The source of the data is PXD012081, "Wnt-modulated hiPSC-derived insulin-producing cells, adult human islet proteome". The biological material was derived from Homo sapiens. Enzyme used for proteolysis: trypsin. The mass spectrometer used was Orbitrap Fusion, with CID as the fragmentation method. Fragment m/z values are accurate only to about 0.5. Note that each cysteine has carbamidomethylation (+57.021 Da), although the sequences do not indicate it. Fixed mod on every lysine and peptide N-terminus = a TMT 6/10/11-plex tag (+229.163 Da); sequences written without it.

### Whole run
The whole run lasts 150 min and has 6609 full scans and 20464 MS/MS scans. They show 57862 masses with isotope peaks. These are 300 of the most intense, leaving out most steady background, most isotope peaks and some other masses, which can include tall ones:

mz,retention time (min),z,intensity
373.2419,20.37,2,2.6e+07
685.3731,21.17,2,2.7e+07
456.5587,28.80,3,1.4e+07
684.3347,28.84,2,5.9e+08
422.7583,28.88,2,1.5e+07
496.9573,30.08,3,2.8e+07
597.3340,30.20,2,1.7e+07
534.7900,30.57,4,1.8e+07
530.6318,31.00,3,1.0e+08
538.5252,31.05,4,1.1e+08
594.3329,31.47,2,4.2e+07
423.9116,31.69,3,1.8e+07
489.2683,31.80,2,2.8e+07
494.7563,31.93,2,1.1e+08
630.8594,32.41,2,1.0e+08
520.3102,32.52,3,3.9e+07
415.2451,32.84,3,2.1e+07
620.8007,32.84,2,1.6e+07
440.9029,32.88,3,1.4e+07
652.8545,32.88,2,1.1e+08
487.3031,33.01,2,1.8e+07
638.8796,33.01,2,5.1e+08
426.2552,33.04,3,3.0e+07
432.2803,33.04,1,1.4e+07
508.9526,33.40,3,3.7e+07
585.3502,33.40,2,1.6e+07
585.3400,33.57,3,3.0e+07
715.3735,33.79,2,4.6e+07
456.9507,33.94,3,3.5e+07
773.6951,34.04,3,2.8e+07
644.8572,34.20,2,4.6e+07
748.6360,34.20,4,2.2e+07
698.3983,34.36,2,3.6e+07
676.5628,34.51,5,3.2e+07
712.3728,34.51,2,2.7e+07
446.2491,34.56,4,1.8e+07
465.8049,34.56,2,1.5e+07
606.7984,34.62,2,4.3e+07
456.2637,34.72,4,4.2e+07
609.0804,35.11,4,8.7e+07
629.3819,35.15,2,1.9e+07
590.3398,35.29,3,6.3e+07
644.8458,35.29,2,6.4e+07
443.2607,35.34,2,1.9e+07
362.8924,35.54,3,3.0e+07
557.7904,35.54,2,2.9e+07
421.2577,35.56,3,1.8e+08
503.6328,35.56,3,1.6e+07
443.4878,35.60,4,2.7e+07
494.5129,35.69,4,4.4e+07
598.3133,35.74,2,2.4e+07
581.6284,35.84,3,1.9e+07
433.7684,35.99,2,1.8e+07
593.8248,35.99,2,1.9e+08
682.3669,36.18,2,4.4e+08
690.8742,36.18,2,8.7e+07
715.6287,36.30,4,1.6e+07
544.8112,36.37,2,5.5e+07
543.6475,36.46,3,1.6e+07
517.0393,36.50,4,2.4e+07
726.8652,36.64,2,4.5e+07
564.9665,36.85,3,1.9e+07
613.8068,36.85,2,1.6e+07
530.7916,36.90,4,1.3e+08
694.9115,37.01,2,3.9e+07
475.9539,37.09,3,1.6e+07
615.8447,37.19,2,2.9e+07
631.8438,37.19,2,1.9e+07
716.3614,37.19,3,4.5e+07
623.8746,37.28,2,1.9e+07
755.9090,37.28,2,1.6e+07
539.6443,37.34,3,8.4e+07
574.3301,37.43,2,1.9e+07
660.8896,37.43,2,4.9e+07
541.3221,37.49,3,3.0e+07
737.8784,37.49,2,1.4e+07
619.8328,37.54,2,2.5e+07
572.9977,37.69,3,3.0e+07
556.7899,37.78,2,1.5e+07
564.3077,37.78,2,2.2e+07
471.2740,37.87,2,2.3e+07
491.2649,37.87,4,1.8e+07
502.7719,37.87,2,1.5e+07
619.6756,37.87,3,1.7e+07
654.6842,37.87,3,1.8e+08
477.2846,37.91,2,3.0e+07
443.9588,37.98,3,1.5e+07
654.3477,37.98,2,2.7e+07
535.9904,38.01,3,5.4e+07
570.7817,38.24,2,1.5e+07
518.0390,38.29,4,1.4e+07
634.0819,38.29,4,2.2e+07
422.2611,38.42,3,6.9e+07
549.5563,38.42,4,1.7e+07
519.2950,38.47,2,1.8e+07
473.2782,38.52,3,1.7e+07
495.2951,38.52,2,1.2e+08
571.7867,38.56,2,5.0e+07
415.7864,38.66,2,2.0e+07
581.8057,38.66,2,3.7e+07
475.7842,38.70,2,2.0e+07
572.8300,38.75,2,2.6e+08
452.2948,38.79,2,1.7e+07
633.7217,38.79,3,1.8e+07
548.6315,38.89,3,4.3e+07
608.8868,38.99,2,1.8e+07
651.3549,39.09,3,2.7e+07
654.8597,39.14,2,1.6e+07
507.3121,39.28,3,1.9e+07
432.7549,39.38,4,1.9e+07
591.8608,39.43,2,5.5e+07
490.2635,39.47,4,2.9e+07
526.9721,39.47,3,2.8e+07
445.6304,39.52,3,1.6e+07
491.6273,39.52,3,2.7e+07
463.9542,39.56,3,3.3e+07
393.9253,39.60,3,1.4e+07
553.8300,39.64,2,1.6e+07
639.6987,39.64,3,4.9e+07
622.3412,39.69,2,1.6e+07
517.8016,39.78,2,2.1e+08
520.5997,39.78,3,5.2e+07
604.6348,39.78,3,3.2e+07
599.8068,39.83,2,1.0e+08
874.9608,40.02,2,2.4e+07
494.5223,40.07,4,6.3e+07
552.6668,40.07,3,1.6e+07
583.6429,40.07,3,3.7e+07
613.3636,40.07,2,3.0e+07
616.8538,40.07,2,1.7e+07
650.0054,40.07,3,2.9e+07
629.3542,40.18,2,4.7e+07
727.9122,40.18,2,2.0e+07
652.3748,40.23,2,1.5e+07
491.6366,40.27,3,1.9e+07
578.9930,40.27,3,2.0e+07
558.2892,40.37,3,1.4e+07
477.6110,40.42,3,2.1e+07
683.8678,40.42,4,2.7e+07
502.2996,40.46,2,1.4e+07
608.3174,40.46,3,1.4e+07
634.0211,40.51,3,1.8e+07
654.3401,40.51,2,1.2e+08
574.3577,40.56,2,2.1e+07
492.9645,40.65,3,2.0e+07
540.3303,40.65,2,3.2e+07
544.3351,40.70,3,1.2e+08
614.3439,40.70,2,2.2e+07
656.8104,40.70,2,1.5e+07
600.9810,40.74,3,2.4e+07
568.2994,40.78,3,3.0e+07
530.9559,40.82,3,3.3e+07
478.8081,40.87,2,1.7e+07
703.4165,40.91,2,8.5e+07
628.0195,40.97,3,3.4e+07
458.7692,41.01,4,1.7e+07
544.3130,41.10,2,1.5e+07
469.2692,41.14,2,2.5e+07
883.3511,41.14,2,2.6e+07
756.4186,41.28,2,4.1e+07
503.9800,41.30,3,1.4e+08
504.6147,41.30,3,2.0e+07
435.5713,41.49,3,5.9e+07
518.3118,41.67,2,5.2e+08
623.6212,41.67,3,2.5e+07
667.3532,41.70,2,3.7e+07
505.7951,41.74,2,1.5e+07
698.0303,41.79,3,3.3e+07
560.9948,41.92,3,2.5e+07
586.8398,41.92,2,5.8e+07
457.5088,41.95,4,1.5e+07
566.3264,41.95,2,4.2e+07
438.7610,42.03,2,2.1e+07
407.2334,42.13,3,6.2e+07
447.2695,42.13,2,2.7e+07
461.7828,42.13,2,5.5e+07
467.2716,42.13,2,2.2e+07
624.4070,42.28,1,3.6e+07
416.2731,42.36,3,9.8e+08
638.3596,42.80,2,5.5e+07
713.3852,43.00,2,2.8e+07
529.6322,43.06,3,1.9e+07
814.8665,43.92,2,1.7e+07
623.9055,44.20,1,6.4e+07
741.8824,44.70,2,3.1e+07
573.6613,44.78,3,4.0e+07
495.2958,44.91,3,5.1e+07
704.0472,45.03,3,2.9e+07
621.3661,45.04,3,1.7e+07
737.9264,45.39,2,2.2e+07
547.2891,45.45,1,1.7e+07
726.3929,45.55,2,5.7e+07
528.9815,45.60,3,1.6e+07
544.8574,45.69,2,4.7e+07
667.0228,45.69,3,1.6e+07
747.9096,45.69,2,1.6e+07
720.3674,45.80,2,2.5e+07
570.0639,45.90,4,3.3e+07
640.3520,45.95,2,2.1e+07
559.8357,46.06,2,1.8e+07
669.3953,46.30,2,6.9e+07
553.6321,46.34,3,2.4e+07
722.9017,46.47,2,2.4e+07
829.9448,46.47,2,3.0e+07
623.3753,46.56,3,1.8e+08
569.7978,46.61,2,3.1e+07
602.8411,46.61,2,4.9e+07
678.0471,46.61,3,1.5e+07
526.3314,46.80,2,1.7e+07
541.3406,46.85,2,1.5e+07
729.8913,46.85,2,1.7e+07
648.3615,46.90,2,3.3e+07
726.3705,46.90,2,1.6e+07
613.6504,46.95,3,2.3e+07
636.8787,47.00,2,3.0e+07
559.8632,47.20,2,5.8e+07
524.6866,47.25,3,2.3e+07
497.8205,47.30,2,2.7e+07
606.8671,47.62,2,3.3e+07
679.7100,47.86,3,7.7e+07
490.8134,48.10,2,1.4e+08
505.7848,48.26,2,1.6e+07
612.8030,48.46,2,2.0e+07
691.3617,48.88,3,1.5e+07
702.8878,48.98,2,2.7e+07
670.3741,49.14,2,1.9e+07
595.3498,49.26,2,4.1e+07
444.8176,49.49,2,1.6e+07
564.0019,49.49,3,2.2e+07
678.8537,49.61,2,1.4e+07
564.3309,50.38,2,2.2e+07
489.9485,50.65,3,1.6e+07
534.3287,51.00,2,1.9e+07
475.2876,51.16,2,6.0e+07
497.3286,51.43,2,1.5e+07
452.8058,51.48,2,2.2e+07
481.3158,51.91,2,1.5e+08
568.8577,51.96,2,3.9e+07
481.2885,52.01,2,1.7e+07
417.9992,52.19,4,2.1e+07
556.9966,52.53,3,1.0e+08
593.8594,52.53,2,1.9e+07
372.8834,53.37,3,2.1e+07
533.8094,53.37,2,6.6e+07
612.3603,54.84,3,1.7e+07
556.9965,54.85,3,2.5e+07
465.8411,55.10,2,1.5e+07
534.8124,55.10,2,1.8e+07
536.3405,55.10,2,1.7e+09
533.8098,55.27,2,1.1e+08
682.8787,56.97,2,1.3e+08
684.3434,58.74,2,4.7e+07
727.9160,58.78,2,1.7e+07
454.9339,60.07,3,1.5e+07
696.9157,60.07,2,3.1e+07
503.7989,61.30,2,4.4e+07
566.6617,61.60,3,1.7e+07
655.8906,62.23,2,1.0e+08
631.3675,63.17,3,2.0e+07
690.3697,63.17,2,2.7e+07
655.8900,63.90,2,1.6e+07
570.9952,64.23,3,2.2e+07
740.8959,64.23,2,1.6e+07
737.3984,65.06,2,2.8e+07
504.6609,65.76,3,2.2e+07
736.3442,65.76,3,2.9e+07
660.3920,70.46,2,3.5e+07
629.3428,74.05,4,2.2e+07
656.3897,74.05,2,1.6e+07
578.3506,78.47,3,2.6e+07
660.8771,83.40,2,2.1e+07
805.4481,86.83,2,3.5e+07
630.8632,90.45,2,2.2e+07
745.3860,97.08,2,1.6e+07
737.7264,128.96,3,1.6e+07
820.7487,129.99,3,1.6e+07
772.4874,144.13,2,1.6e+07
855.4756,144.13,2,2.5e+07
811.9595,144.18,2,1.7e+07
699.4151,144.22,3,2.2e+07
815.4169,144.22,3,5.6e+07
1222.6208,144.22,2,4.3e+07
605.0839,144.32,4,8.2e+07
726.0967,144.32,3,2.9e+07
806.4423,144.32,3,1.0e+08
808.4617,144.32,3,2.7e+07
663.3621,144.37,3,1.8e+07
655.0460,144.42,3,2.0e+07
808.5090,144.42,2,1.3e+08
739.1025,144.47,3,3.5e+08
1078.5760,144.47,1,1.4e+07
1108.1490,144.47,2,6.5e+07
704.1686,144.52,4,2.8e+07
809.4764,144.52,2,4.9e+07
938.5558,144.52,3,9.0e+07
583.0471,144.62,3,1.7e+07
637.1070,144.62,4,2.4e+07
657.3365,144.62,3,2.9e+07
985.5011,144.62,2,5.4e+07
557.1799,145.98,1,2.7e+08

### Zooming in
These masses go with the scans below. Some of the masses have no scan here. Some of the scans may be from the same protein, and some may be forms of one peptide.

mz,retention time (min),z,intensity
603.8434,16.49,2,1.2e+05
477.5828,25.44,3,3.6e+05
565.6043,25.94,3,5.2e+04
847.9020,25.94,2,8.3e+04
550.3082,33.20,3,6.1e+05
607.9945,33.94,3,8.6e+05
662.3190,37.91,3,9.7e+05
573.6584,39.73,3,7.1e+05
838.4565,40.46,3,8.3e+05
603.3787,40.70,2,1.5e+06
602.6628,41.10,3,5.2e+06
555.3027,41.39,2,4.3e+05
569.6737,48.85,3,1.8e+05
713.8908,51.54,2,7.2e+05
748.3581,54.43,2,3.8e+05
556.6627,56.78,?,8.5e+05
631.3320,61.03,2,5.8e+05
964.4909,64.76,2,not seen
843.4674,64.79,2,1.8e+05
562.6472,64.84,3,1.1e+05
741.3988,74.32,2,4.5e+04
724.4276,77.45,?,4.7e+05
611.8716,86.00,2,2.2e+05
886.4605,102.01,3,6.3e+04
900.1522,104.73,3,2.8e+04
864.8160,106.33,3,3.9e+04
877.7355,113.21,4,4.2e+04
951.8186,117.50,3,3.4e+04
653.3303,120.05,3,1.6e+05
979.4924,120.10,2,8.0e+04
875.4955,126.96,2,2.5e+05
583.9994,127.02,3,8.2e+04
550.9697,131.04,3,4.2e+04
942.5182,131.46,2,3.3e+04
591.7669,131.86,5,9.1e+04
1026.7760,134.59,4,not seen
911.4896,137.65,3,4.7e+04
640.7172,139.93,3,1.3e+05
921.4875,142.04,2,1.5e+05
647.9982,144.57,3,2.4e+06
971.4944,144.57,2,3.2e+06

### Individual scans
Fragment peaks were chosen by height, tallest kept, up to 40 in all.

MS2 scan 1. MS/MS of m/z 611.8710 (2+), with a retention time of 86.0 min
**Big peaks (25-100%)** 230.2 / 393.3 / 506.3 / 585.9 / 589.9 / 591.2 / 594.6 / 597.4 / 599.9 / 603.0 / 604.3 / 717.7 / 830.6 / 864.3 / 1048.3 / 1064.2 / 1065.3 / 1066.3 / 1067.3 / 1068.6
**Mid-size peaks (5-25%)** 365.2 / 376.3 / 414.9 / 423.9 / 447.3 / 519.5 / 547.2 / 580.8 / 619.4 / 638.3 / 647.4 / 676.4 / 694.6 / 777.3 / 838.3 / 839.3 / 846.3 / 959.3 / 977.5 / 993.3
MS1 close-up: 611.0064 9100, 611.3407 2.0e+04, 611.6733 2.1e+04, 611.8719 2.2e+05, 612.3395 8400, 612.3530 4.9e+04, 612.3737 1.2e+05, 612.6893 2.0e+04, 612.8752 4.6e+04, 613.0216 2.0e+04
Candidates, best first:
1. YLLGTSLAR: 0.90
Marked peaks: 830.6 = y8, 717.7 = y7, 603.0 = precursor-18(2+), 506.3 = b2, 591.2 = a3, 393.3 = b1, 604.3 = y6, 864.3 = b6, 619.4 = b3, 977.5 = b7, 846.3 = b6-18, 365.2 = a1, 676.4 = b4, 777.3 = b5, 547.2 = y5

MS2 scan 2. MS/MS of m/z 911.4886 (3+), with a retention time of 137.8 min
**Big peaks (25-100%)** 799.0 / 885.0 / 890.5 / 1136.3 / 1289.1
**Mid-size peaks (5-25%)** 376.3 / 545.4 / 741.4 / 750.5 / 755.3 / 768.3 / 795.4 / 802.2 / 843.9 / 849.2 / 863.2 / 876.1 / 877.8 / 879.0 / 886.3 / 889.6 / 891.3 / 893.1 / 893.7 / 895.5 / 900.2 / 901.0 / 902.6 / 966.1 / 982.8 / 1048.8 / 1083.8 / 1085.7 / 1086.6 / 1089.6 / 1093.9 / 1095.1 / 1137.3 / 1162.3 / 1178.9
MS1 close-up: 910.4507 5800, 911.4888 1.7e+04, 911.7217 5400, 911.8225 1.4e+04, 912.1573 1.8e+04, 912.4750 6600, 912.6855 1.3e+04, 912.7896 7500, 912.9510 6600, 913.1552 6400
Candidates, best first:
1. SLDQEIARPLEN[Deamidated]ENQEFLK: 0.70
2. SLDQEIARPLENEN[Deamidated]QEFLK: 0.05
3. something else: 0.25
The site of the modification is ambiguous.
From: Nestin (NES, P48681), if the peptide is right
Marked peaks (first sequence): 799.0 = b12(2+), 1136.3 = y7, 1137.3 = y7 13C, 741.4 = b11(2+), 802.2 = b5, 545.4 = b3, 863.2 = b13(2+), 376.3 = y1, 966.1 = y14(2+), 1085.7 = y16-18(2+), 1048.8 = b16(2+), 1178.9 = b18(2+)

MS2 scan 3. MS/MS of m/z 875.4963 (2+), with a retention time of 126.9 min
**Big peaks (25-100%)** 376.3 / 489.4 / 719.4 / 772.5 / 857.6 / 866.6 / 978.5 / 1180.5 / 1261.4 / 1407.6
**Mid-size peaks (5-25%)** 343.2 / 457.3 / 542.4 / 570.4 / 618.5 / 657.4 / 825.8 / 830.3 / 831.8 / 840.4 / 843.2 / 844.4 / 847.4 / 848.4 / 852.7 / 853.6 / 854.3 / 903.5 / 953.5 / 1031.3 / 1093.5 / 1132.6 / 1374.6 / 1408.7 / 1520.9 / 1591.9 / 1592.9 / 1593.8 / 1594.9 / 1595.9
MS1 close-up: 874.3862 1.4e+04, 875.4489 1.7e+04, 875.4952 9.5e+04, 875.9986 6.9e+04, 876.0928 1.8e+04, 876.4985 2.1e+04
Candidates, best first:
1. INLSDMQTEIK: 0.99
From: Vesicle-trafficking protein SEC22a (SEC22A, Q96IW7)
Marked peaks: 772.5 = b5, 978.5 = y6, 866.6 = precursor-18(2+), 1180.5 = y8, 489.4 = y2, 1407.6 = y10, 719.4 = y4, 376.3 = y1, 1374.6 = b10, 1093.5 = y7, 457.3 = b2, 570.4 = b3, 657.4 = b4, 847.4 = y5, 903.5 = b6, 1132.6 = b8, 343.2 = b1, 542.4 = a3, 618.5 = y3, 830.3 = y5-17, 1408.7 = y10 13C

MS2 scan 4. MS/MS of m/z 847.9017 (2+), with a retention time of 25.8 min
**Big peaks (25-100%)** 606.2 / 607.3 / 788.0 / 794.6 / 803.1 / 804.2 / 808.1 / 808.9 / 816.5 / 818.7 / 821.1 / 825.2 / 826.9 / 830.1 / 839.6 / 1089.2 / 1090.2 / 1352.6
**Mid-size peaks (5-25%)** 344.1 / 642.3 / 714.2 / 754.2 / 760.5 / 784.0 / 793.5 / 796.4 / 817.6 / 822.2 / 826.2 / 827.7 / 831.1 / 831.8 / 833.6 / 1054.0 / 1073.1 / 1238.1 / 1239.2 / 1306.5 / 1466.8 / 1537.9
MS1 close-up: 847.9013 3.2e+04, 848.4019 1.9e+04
Candidates, best first:
1. NLGQSNMDSENTR: 0.90
From: Serine-protein kinase ATM (ATM, Q13315)
Marked peaks: 606.2 = y5, 344.1 = b1, 642.3 = b4

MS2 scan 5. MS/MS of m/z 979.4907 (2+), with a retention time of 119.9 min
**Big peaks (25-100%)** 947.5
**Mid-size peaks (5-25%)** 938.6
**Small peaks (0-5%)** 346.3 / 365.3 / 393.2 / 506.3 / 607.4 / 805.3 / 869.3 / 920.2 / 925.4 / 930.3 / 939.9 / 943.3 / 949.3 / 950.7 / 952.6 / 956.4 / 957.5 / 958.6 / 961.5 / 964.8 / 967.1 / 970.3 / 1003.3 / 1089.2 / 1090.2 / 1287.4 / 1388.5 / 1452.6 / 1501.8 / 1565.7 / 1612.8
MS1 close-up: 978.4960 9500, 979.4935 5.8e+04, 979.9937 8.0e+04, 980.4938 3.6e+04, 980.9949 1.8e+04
Candidates, best first:
1. YLTM[Oxidation]DDLTTALEGNR: 0.90
From: Branched-chain-amino-acid aminotransferase, cytosolic (BCAT1, P54687)
Marked peaks: 957.5 = y9-17, 970.3 = precursor-18(2+), 869.3 = b5, 506.3 = b2, 1612.8 = b12, 393.2 = b1

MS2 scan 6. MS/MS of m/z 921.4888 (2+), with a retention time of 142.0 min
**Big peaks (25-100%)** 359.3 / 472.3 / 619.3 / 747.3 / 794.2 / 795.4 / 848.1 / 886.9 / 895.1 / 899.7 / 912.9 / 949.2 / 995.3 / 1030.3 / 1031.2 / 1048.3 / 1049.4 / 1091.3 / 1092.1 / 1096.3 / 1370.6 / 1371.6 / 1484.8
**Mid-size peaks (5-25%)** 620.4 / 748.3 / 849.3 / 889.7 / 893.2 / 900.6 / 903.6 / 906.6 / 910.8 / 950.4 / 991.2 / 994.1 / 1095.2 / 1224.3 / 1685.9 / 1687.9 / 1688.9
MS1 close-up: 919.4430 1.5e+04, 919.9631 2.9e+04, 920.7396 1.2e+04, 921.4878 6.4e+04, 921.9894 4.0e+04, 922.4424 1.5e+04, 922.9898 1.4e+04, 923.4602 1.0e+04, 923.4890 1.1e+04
Candidates, best first:
1. EIFQTTVPYMVER: 0.99
From: Transformation/transcription domain-associated protein (TRRAP, Q9Y4A5)
Marked peaks: 794.2 = y6, 359.3 = b1, 912.9 = precursor-18(2+), 472.3 = b2, 619.3 = b3, 1048.3 = b7, 848.1 = b5, 1370.6 = y11, 747.3 = b4, 1095.2 = y9, 893.2 = y7

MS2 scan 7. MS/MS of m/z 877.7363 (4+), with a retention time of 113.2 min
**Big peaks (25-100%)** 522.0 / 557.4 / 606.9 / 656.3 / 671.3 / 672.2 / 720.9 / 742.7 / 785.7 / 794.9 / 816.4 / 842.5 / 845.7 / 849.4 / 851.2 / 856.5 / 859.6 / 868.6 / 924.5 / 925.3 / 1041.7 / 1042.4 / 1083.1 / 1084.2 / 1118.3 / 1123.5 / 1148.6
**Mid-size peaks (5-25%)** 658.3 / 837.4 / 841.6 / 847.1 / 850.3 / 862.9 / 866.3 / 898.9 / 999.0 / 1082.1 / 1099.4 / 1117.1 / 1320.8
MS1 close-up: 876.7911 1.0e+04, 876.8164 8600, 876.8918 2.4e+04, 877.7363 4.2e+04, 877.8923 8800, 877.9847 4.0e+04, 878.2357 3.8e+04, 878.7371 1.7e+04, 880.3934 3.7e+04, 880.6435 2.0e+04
Candidates, best first:
1. KEPTQAVVEEQVLDKEEPLPEEQR: 0.99
From: Band 4.1-like protein 2 (EPB41L2, O43491)
Marked peaks: 856.5 = y12(2+), 742.7 = y10(2+), 868.6 = y7, 606.9 = b7(2+), 1148.6 = y17(2+), 849.4 = b11(2+), 557.4 = b6(2+), 794.9 = b15(3+), 785.7 = b10(2+) or a3, 720.9 = b9(2+), 656.3 = b8(2+), 522.0 = b5(2+), 1099.4 = y16(2+), 1320.8 = b17(2+), 658.3 = y5, 898.9 = b12(2+)

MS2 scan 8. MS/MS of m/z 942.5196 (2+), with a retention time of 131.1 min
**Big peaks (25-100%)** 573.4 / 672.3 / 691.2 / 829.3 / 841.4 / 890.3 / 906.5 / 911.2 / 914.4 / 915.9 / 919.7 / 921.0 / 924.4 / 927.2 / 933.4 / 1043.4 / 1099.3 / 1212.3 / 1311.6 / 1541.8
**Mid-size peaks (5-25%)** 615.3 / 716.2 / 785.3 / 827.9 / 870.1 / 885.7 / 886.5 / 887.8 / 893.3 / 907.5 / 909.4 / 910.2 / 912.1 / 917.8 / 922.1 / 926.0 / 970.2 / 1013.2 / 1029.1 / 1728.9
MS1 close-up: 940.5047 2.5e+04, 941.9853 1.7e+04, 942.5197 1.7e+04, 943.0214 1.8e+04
Candidates, best first:
1. LTEVLEEPEAAGGIAR: 0.90
From: WAP, Kazal, immunoglobulin, Kunitz and NTR domain-containing protein 1 (WFIKKN1, Q96NZ8)
Marked peaks: 841.4 = y9, 1043.4 = b7, 914.4 = b6, 1212.3 = y12, 573.4 = b3, 1541.8 = y15, 933.4 = precursor-18(2+), 1099.3 = y11, 1311.6 = y13, 672.3 = b4, 970.2 = y10, 615.3 = y7, 785.3 = b5

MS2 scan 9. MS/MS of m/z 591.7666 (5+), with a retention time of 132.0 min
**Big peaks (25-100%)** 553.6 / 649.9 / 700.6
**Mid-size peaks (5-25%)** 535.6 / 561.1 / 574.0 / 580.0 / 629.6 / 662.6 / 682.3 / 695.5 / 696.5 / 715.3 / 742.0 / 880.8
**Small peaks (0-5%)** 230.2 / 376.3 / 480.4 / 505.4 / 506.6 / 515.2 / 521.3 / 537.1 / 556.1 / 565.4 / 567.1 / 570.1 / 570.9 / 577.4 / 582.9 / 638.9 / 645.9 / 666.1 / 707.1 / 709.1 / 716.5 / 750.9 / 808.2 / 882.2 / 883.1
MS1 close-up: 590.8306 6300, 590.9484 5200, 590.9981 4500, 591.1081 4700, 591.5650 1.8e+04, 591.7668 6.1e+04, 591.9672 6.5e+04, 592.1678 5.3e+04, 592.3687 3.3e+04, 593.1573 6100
Candidates, best first:
1. ENKELLKDVEVVRPLEK: 0.99
From: Nestin (NES, P48681)
Marked peaks: 649.9 = y9(2+), 553.6 = b8(3+), 629.6 = b10(3+), 695.5 = b12(3+), 535.6 = y7(2+), 480.4 = b4(2+), 505.4 = y2, 376.3 = y1, 707.1 = y10(2+)

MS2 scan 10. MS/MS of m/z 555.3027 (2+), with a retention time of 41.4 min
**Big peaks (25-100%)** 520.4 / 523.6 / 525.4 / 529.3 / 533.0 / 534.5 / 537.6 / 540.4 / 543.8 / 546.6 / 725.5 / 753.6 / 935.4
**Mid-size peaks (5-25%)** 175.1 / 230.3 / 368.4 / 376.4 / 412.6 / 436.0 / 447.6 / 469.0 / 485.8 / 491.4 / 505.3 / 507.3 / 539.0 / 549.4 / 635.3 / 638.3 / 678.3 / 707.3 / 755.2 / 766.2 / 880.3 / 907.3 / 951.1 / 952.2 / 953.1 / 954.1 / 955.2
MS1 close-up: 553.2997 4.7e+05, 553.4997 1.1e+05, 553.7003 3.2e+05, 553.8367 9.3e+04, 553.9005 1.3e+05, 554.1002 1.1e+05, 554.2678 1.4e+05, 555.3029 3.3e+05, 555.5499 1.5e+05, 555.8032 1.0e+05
Candidates, best first:
1. NYMSPLR: 0.90
From: Guanine nucleotide exchange factor VAV2 (VAV2, P52735)
Marked peaks: 546.6 = precursor-18(2+), 725.5 = b4, 935.4 = b6, 638.3 = b3, 507.3 = b2, 175.1 = y1, 766.2 = y6, 707.3 = b4-18

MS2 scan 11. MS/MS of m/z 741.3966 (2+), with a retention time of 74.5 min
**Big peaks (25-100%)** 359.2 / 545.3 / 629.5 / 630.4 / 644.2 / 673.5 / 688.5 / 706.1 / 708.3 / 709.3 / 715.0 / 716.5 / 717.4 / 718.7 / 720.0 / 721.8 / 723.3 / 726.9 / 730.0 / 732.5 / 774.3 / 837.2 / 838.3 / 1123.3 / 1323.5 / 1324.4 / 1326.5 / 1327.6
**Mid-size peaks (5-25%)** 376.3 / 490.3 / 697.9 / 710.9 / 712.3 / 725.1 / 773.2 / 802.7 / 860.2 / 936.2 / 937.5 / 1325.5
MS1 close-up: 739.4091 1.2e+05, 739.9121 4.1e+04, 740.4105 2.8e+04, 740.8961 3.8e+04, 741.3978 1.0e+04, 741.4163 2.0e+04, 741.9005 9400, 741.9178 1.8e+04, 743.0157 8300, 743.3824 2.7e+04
Candidates, best first:
1. EWVESMGGK isolated at M+1: 0.80
2. something else: 0.20
Marked peaks: 708.3 = y5, 359.2 = b1, 644.2 = b3, 545.3 = b2, 837.2 = y6, 936.2 = y7, 490.3 = y3, 376.3 = y1, 860.2 = b5, 773.2 = b4

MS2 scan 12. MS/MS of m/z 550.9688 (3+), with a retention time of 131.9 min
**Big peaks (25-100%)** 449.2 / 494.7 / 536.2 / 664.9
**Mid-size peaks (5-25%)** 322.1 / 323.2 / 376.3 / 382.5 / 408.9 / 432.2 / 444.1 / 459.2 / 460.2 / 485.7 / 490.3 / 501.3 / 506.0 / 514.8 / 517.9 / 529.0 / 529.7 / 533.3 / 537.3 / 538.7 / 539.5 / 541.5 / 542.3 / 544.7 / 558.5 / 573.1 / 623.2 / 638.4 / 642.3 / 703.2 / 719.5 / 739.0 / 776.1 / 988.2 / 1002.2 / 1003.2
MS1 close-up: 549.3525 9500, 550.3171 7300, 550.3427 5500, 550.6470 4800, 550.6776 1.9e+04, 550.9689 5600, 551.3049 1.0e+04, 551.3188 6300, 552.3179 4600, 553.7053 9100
Candidates, best first:
1. LMNDIADICK: 0.90
From: Serine-protein kinase ATM (ATM, Q13315)
Marked peaks: 536.2 = y2, 376.3 = y1, 408.9 = b5(2+), 558.5 = b8(2+), 444.1 = b6(2+), 537.3 = y2 13C, 703.2 = b4, 638.4 = b9(2+)

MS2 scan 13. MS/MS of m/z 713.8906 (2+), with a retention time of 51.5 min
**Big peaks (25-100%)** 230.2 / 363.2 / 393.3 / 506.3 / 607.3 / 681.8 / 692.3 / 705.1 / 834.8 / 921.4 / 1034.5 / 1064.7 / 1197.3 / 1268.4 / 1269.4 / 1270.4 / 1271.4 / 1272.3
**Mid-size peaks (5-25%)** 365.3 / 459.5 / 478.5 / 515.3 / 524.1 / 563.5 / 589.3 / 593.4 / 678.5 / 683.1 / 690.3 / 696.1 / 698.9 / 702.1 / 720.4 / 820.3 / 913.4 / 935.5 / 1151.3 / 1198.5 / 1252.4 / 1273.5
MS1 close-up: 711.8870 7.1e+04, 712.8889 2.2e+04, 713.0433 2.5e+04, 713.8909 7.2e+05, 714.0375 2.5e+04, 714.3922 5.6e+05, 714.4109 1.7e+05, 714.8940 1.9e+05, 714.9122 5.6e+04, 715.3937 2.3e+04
Candidates, best first:
1. YLTLNTESTR: 0.99
From: Cholinesterase (BCHE, P06276)
Marked peaks: 1034.5 = y9, 921.4 = y8, 705.1 = precursor-18(2+), 1064.7 = b7, 393.3 = b1, 506.3 = b2, 607.3 = b3, 363.2 = y3, 365.3 = a1, 935.5 = b6, 720.4 = b4, 690.3 = y6-17, 593.4 = y5, 589.3 = b3-18

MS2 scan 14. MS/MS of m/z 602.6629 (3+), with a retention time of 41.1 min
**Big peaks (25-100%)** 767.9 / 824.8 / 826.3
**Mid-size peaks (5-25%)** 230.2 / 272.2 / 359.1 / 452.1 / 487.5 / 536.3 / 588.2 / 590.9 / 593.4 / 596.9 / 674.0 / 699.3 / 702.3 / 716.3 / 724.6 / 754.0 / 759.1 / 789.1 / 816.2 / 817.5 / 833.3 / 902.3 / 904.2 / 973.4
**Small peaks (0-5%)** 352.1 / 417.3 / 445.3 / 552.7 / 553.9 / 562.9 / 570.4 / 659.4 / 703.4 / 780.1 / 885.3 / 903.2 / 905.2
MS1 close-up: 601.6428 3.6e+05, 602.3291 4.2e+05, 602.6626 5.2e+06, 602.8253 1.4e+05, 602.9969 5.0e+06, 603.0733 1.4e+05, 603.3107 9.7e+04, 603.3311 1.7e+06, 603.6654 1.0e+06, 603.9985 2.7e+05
Candidates, best first:
1. ETQNMAWSKPR: 0.99
From: Mitochondrial import inner membrane translocase subunit Tim23 (TIMM23, O14925)
Marked peaks: 767.9 = b9(2+), 588.2 = b3, 596.9 = precursor-18(3+), 702.3 = b4, 724.6 = y10(2+), 816.2 = b10(2+) or b5-17, 904.2 = b6, 716.3 = y4, 902.3 = y5, 759.1 = b9-18(2+), 359.1 = b1, 833.3 = b5, 487.5 = y6(2+), 973.4 = y6, 272.2 = y2, 674.0 = y9(2+), 699.3 = y4-17, 703.4 = b4 13C, 905.2 = b6 13C, 417.3 = b5(2+), 552.7 = y7(2+), 903.2 = y5 13C

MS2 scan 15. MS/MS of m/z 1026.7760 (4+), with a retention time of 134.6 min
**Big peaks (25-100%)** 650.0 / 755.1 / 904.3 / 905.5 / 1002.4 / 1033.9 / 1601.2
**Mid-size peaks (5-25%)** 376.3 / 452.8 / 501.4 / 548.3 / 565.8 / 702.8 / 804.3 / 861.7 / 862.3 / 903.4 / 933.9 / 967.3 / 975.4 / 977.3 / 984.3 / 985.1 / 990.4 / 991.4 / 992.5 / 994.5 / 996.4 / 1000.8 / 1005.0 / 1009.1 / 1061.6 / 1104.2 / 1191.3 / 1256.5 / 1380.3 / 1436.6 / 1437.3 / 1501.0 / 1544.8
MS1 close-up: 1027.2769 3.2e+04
Candidates, best first:
1. KGEEVEPAPIVDSGTVSDQDSCLQSLPDCGVK: 0.99
From: A-kinase anchor protein 13 (AKAP13, Q12802)
Marked peaks: 904.3 = y6, 1601.2 = b26(2+), 905.5 = b13(2+), 650.0 = b8(2+), 755.1 = b10(2+), 1033.9 = b16(2+), 804.3 = b11(2+), 565.8 = b6(2+), 861.7 = b12(2+), 452.8 = y6(2+), 933.9 = b14(2+), 501.4 = b5(2+), 1104.2 = y8, 984.3 = b15(2+) or b5-17, 376.3 = y1, 1501.0 = b24(2+), 1256.5 = b20(2+), 1191.3 = y20(2+), 1436.6 = b23(2+), 1380.3 = b22(2+)

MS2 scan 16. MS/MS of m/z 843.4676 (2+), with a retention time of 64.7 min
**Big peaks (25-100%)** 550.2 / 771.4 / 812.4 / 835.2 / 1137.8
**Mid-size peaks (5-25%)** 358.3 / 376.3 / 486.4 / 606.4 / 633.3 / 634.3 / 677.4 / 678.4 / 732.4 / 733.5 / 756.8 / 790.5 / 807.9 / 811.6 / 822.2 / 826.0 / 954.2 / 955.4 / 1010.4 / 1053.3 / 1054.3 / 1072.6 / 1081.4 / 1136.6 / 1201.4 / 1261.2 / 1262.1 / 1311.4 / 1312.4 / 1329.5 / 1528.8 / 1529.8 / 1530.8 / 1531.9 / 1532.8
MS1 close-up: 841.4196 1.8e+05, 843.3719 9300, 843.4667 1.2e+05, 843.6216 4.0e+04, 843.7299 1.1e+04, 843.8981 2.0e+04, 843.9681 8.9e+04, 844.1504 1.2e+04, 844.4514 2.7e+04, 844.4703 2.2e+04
Candidates, best first:
1. QQFVNYATEK: 0.99
From: Mitofusin-1 (MFN1, Q8IWA4)
Marked peaks: 606.4 = y3, 677.4 = y4, 633.3 = b3, 732.4 = b4, 376.3 = y1, 486.4 = b2, 358.3 = b1 or y1-18, 678.4 = y4 13C

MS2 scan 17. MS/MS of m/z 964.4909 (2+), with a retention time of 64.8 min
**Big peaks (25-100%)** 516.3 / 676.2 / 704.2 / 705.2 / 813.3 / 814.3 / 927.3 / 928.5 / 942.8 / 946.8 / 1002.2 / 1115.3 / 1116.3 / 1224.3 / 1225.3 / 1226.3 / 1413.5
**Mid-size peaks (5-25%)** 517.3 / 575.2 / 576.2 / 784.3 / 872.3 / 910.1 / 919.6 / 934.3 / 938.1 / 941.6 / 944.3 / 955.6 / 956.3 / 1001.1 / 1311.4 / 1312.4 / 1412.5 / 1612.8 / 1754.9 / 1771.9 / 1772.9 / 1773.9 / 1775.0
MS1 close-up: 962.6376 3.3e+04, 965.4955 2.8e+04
Candidates, best first:
1. SSGNEPAENPVTPMLR: 0.90
From: Protein arginine methyltransferase NDUFAF7, mitochondrial (NDUFAF7, Q7L592)
Marked peaks: 704.2 = b5, 1224.3 = y11, 927.3 = y8, 1115.3 = b9, 813.3 = y7, 676.2 = a5, 705.2 = b5 13C, 516.3 = y4, 955.6 = precursor-18(2+), 1001.1 = b8, 575.2 = b4, 956.3 = precursor-17(2+), 1412.5 = b12, 517.3 = y4 13C, 1311.4 = b11, 872.3 = b7, 784.3 = b6-17

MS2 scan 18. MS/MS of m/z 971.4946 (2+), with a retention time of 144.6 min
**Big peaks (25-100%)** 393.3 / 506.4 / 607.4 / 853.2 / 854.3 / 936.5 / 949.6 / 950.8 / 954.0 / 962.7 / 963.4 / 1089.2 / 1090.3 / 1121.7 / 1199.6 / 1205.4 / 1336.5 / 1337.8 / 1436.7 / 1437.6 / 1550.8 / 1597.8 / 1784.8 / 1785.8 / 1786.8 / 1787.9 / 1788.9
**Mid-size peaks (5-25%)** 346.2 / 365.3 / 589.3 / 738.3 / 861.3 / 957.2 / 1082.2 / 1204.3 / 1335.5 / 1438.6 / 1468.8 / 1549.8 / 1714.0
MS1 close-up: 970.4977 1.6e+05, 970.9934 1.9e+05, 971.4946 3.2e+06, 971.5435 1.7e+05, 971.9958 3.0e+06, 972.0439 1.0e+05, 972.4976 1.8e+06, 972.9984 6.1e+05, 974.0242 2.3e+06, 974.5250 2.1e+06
Against scan 5, the neutral mass is about 15.99 Da lighter. Recurring here: that scan's b1 and b2. Moved by the same mass: scan 5's b5 to 853.2.
Candidates, best first:
1. YLTMDDLTTALEGNR: 0.99
From: Branched-chain-amino-acid aminotransferase, cytosolic (BCAT1, P54687)
Marked peaks: 853.2 = b5, 393.3 = b1, 506.4 = b2, 963.4 = precursor-17(2+), 962.7 = precursor-18(2+), 607.4 = b3, 1436.7 = y13, 346.2 = y3, 1204.3 = y11, 738.3 = b4, 1549.8 = y14, 861.3 = y8, 365.3 = a1, 589.3 = b3-18, 1335.5 = y12

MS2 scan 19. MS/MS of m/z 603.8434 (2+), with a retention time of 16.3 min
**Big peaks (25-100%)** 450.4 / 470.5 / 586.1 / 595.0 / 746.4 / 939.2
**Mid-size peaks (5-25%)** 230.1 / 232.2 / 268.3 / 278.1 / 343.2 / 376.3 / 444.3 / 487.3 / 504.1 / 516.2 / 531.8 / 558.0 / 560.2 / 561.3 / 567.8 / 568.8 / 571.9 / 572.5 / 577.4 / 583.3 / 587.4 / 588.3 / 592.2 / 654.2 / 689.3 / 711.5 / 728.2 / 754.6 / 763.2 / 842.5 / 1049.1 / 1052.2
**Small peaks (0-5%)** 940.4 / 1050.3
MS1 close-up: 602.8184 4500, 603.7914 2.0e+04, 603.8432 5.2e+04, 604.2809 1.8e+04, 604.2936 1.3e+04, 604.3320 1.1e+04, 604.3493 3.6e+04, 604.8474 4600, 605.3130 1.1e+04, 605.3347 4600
Candidates, best first: none found

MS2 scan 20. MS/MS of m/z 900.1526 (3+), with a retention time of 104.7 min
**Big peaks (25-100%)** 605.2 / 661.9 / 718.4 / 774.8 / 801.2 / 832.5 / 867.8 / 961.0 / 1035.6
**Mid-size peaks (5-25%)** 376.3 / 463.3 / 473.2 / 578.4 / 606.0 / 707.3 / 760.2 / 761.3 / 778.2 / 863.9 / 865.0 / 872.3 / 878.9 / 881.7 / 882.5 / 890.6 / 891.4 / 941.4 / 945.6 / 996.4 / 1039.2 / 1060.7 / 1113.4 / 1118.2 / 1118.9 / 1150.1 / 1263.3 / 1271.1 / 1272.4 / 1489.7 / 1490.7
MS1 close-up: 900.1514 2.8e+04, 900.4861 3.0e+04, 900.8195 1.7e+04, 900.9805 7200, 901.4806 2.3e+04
Candidates, best first:
1. QDTKYDLILDEQAEDSK: 0.99
From: Peptidyl-prolyl cis-trans isomerase-like 4 (PPIL4, Q8WUA2)
Marked peaks: 832.5 = b10(2+), 605.2 = b6(2+), 718.4 = b8(2+), 1035.6 = y7, 961.0 = b12(2+), 661.9 = b7(2+), 774.8 = b9(2+), 996.4 = b13(2+), 463.3 = y2, 1118.9 = b15(2+), 707.3 = y4, 778.2 = y5, 1113.4 = y15(2+), 1489.7 = y11, 473.2 = b2, 376.3 = y1, 578.4 = y3, 1490.7 = y11 13C

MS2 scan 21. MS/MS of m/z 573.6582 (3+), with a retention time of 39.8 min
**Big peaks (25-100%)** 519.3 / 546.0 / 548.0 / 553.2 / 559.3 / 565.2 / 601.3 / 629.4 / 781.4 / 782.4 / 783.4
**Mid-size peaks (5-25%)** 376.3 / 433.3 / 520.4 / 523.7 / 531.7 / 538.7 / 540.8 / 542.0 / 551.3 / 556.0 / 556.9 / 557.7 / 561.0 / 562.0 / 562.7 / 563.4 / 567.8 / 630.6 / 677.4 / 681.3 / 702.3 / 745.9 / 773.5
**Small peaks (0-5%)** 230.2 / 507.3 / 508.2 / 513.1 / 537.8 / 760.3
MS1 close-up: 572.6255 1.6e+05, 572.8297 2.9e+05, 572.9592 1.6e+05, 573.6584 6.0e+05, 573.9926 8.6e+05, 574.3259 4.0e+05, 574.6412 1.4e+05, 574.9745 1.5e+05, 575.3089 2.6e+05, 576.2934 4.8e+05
Candidates, best first:
1. SSDGTWARPVGK: 0.99
From: Phosphatidylinositol 4-phosphate 3-kinase C2 domain-containing subunit beta (PIK3C2B, O00750)
Marked peaks: 601.3 = y9(2+), 546.0 = b8(2+), 629.4 = y4, 519.3 = b3, 630.6 = y4 13C, 567.8 = precursor-18(3+), 702.3 = y11(2+), 563.4 = y8-18(2+), 376.3 = y1, 677.4 = b5, 520.4 = b3 13C, 433.3 = y2

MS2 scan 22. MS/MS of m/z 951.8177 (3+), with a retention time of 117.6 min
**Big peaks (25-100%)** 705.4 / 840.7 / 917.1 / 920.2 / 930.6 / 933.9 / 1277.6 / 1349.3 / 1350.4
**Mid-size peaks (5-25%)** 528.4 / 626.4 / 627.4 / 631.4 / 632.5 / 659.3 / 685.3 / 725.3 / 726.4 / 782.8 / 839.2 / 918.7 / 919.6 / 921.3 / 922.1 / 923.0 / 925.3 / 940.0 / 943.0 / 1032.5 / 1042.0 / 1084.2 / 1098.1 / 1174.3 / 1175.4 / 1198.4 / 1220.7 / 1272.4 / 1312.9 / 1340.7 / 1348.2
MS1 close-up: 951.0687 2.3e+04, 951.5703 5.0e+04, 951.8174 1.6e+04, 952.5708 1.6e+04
Candidates, best first:
1. ALNMLGESEPSAPSRPYVVSGYSGR: 0.90
From: Brother of CDO (BOC, Q9BWV1)
Marked peaks: 840.7 = y16(2+), 933.9 = b16(2+), 1277.6 = y24(2+), 1098.1 = y21(2+), 1174.3 = b9, 1220.7 = y23(2+), 1084.2 = y10, 782.8 = y15-18(2+), 1032.5 = y20-18(2+), 528.4 = y15(3+) or b3, 1175.4 = b9 13C, 725.3 = y7, 659.3 = b4

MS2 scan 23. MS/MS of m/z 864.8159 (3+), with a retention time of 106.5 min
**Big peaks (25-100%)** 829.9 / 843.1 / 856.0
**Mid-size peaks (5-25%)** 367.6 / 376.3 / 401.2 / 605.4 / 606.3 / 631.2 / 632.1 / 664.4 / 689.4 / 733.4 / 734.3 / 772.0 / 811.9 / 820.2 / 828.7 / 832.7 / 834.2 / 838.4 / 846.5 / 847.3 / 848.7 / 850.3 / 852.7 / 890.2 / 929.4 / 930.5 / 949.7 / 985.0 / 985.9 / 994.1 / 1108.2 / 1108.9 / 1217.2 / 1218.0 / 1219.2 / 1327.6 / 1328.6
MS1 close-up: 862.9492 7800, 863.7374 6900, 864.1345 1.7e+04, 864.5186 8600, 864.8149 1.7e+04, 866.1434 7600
Candidates, best first:
1. FLDQSGPPSGDVNSLDKK isolated at M+1: 0.99
From: A-kinase anchor protein 13 (AKAP13, Q12802)
Marked peaks: 605.4 = b3, 367.6 = y2(2+) or b4(2+), 733.4 = y2 or b4, 689.4 = y8(2+), 994.1 = y15(2+), 820.2 = b5, 1108.2 = y17(2+), 848.7 = y3, 376.3 = y1, 606.3 = b3 13C, 1108.9 = b17(2+), 985.0 = y15-18(2+)

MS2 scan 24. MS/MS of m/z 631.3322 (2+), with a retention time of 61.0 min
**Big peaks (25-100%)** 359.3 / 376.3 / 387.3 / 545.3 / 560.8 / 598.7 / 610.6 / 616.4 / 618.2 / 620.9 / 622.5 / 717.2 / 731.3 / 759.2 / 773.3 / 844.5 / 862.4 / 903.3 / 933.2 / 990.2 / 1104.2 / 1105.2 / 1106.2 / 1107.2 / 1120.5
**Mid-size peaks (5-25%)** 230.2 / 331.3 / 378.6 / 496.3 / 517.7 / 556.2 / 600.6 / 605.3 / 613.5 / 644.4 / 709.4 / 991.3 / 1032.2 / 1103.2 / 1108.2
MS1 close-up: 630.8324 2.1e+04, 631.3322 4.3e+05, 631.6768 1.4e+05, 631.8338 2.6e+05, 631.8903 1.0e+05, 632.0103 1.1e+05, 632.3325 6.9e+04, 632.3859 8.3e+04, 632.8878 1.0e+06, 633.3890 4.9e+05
Candidates, best first:
1. EWVSMAGPR: 0.99
From: DNA replication licensing factor MCM2 (MCM2, P49736)
Marked peaks: 903.3 = y8, 933.2 = b6, 990.2 = b7, 359.3 = b1 or y7(2+), 862.4 = b5, 622.5 = precursor-18(2+), 616.4 = a3, 545.3 = b2, 717.2 = y7, 731.3 = b4, 618.2 = y6, 331.3 = a1, 644.4 = b3, 991.3 = b7 13C

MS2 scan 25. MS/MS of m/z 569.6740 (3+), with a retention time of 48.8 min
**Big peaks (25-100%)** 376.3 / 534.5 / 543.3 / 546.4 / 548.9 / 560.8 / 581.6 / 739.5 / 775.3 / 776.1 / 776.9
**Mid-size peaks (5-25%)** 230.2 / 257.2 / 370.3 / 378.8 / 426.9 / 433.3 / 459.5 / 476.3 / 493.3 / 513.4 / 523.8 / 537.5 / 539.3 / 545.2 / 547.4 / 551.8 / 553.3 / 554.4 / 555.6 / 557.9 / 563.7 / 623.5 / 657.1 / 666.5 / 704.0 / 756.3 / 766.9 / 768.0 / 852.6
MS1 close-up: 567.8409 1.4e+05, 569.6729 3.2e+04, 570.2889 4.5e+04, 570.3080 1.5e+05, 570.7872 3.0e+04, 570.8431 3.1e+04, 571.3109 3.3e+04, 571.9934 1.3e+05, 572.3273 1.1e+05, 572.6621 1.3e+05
Candidates, best first:
1. ACKVEDLGK: 0.99
From: WD repeat-containing protein 48 (WDR48, Q8TAF3)
Marked peaks: 581.6 = b6(2+), 546.4 = y3, 376.3 = y1, 563.7 = precursor-18(3+), 523.8 = b5(2+), 704.0 = y8(2+), 666.5 = b8(2+), 547.4 = y3 13C, 459.5 = b4(2+), 433.3 = y2

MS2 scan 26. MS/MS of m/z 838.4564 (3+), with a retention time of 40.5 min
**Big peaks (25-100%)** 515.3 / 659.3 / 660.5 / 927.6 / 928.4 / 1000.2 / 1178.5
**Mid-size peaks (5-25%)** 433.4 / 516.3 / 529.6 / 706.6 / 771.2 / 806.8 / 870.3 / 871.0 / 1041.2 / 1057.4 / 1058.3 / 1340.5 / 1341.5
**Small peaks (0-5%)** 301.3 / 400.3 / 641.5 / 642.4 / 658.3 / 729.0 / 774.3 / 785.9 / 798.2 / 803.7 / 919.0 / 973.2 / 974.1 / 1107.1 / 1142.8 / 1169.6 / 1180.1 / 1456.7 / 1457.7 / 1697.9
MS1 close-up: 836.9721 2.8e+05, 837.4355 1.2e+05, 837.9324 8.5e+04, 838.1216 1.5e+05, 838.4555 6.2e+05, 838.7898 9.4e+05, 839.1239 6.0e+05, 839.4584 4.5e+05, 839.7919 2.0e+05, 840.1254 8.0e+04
Candidates, best first:
1. AVDGAGKPGAEEAQDPEGK: 0.99
From: Chromogranin-A (CHGA, P10645)
Marked peaks: 928.4 = b15(2+), 659.3 = y4, 1000.2 = y16(2+), 660.5 = y4 13C, 515.3 = b3, 771.2 = b12(2+), 706.6 = b11(2+), 529.6 = b7(2+), 806.8 = b13(2+), 1057.4 = y17(2+) or b7, 433.4 = y2, 516.3 = b3 13C, 1041.2 = b17(2+), 1456.7 = y12, 774.3 = y5, 1457.7 = y12 13C, 919.0 = b15-18(2+), 729.0 = y12(2+), 301.3 = b1, 1107.1 = y18(2+), 400.3 = b2

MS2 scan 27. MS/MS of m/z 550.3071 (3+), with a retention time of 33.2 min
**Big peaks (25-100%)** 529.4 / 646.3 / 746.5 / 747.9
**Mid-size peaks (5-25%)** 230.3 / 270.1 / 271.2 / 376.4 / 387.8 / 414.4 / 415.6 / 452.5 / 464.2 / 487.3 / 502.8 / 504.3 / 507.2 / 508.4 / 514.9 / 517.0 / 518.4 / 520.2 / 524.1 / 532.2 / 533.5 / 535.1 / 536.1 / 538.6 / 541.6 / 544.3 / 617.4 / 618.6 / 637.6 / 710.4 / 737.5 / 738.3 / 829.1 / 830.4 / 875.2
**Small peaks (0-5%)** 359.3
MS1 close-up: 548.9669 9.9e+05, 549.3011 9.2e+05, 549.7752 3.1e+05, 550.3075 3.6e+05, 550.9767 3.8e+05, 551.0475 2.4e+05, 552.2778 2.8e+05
Candidates, best first:
1. EMQREEIQK: 0.99
From: Golgin subfamily A member 5 (GOLGA5, Q8TBA6)
Marked peaks: 746.5 = y4, 646.3 = y8(2+), 517.0 = b6(2+), 544.3 = precursor-18(3+), 504.3 = y2, 376.4 = y1, 617.4 = y3, 637.6 = b8(2+), 387.8 = b4(2+), 487.3 = y2-17, 452.5 = b5(2+), 359.3 = b1

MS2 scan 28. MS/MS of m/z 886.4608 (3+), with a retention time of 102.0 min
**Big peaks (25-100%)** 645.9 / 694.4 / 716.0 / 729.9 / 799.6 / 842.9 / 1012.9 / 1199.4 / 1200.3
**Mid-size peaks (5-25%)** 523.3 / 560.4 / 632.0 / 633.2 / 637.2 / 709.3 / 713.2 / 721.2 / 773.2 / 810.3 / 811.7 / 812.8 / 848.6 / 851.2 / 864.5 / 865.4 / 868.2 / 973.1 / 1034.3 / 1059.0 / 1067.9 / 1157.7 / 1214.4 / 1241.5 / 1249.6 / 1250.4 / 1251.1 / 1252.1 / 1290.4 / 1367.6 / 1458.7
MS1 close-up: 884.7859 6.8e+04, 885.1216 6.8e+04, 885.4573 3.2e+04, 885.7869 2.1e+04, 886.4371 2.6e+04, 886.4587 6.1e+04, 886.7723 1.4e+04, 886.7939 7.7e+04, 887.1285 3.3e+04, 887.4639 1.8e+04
Candidates, best first:
1. CQDKEGNPAPEYTWFK: 0.99
From: Junctional adhesion molecule B (JAM2, P57087)
Marked peaks: 729.9 = b9(2+), 645.9 = b7(2+), 1199.4 = y7, 842.9 = b11(2+), 1200.3 = y7 13C, 1012.9 = y13(2+), 694.4 = b8(2+), 633.2 = b3, 810.3 = y4, 560.4 = b5(2+), 721.2 = b9-17(2+) or b9-18(2+), 523.3 = y2, 1367.6 = y9, 709.3 = y3, 1290.4 = b7, 1458.7 = b9, 1067.9 = b14(2+), 1059.0 = b14-18(2+)

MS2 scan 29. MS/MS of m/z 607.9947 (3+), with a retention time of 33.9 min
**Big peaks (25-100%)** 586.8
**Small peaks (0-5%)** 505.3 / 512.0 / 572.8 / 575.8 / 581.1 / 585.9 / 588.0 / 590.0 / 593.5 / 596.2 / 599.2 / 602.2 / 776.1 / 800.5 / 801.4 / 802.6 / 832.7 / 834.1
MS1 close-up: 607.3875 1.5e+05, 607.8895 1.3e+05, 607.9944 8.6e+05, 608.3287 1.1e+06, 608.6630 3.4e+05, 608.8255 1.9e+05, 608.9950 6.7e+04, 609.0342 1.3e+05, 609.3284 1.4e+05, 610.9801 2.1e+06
Candidates, best first:
1. ETQNM[Oxidation]AWSKPR: 0.60
2. something else: 0.40
From: Mitochondrial import inner membrane translocase subunit Tim23 (TIMM23, O14925), if the peptide is right
Marked peaks: none

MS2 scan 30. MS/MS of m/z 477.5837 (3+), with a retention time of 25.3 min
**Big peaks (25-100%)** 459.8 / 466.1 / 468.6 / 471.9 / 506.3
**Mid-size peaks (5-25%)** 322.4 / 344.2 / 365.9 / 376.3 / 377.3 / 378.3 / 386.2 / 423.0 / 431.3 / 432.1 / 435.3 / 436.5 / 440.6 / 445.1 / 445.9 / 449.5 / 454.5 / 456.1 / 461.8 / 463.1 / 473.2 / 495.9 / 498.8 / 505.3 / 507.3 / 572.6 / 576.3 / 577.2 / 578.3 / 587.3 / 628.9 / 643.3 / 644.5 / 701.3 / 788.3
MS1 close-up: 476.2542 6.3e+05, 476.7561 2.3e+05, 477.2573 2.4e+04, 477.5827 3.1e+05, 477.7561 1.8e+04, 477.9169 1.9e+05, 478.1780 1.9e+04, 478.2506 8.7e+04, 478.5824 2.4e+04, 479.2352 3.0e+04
Candidates, best first:
1. NENNSHAFIR: 0.99
From: Sister chromatid cohesion protein PDS5 homolog B (PDS5B, Q9NTI5)
Marked peaks: 471.9 = precursor-18(3+), 506.3 = y4, 643.3 = y5, 463.1 = b6(2+), 435.3 = y3, 507.3 = y4 13C, 322.4 = y5(2+), 788.3 = b5, 498.8 = b7(2+), 701.3 = b4, 587.3 = b3, 644.5 = y5 13C, 344.2 = b1, 365.9 = y6(2+), 628.9 = b9(2+), 473.2 = b2

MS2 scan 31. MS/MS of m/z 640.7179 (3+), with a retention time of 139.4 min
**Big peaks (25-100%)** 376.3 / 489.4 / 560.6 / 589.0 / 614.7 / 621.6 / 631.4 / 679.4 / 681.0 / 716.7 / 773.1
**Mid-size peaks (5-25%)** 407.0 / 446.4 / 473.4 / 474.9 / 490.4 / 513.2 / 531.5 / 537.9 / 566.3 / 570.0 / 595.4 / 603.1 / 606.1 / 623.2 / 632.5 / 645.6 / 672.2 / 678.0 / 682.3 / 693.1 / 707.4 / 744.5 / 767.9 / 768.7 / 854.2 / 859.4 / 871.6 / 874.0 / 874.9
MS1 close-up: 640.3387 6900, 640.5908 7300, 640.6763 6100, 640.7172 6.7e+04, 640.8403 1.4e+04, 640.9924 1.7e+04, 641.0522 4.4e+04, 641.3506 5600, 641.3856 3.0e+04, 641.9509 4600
Candidates, best first:
1. AQHLPDGLDLAALK: 0.99
From: von Willebrand factor A domain-containing protein 5B2 (VWA5B2, Q8N398)
Marked peaks: 716.7 = b12(2+), 681.0 = b11(2+), 589.0 = b9(2+), 560.6 = y3, 489.4 = y2, 376.3 = y1, 679.4 = b4, 773.1 = b13(2+), 621.6 = y10(2+), 631.4 = y4, 744.5 = y5, 645.6 = b10(2+), 531.5 = b8(2+), 566.3 = b3, 474.9 = b7(2+), 490.4 = y2 13C, 707.4 = b12-18(2+), 446.4 = b6(2+), 678.0 = y11(2+), 632.5 = y4 13C

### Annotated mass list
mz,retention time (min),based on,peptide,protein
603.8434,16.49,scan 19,not assigned,-
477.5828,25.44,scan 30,NENNSHAFIR,PDS5B
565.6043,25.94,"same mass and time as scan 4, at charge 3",NLGQSNMDSENTR,ATM
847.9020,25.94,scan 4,NLGQSNMDSENTR,ATM
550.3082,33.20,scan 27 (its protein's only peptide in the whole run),EMQREEIQK,GOLGA5 (rests on one peptide)
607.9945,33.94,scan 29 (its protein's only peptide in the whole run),ETQNM[Oxidation]AWSKPR (uncertain),"TIMM23, if the peptide is right (rests on one peptide)"
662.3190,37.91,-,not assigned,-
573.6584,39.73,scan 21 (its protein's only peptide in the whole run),SSDGTWARPVGK,PIK3C2B (rests on one peptide)
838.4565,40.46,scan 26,AVDGAGKPGAEEAQDPEGK,CHGA
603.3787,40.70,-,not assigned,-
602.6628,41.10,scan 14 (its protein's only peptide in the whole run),ETQNMAWSKPR,TIMM23 (rests on one peptide)
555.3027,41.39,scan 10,NYMSPLR,VAV2
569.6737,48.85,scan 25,ACKVEDLGK,WDR48
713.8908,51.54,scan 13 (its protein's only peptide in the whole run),YLTLNTESTR,BCHE (rests on one peptide)
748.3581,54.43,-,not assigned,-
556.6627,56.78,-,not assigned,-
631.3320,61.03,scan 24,EWVSMAGPR,MCM2
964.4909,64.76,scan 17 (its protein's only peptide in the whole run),SSGNEPAENPVTPMLR,NDUFAF7 (rests on one peptide)
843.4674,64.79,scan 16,QQFVNYATEK,MFN1
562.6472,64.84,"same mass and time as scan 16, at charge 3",QQFVNYATEK,MFN1
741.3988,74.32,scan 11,EWVESMGGK isolated at M+1 (uncertain),-
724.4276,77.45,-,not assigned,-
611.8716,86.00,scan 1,YLLGTSLAR,-
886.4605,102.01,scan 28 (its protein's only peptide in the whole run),CQDKEGNPAPEYTWFK,JAM2 (rests on one peptide)
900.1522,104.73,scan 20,QDTKYDLILDEQAEDSK,PPIL4
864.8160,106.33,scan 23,FLDQSGPPSGDVNSLDKK isolated at M+1,AKAP13
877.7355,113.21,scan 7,KEPTQAVVEEQVLDKEEPLPEEQR,EPB41L2
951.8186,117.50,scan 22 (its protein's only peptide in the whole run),ALNMLGESEPSAPSRPYVVSGYSGR,BOC (rests on one peptide)
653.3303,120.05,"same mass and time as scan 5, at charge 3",YLTM[Oxidation]DDLTTALEGNR,BCAT1
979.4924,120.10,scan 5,YLTM[Oxidation]DDLTTALEGNR,BCAT1
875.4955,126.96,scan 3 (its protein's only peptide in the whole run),INLSDMQTEIK,SEC22A (rests on one peptide)
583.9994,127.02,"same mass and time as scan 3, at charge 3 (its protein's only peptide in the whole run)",INLSDMQTEIK,SEC22A (rests on one peptide)
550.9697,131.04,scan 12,LMNDIADICK,ATM
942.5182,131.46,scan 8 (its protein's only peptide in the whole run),LTEVLEEPEAAGGIAR,WFIKKN1 (rests on one peptide)
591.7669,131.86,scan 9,ENKELLKDVEVVRPLEK,NES
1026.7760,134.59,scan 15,KGEEVEPAPIVDSGTVSDQDSCLQSLPDCGVK,AKAP13
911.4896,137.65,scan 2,SLDQEIARPLEN[Deamidated]ENQEFLK (uncertain),"NES, if the peptide is right"
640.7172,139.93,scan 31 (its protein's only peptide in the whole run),AQHLPDGLDLAALK,VWA5B2 (rests on one peptide)
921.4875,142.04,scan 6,EIFQTTVPYMVER,TRRAP
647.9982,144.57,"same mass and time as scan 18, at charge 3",YLTMDDLTTALEGNR,BCAT1
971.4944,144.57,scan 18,YLTMDDLTTALEGNR,BCAT1

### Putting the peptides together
- Scans 4 and 12: 2 peptides of Serine-protein kinase ATM (ATM, Q13315). These scans cover residues 811-820 and 1000-1012 of its 3056 residues.
- Scans 15 and 23: 2 peptides of A-kinase anchor protein 13 (AKAP13, Q12802). These scans cover residues 118-135 and 379-410 of its 2813 residues.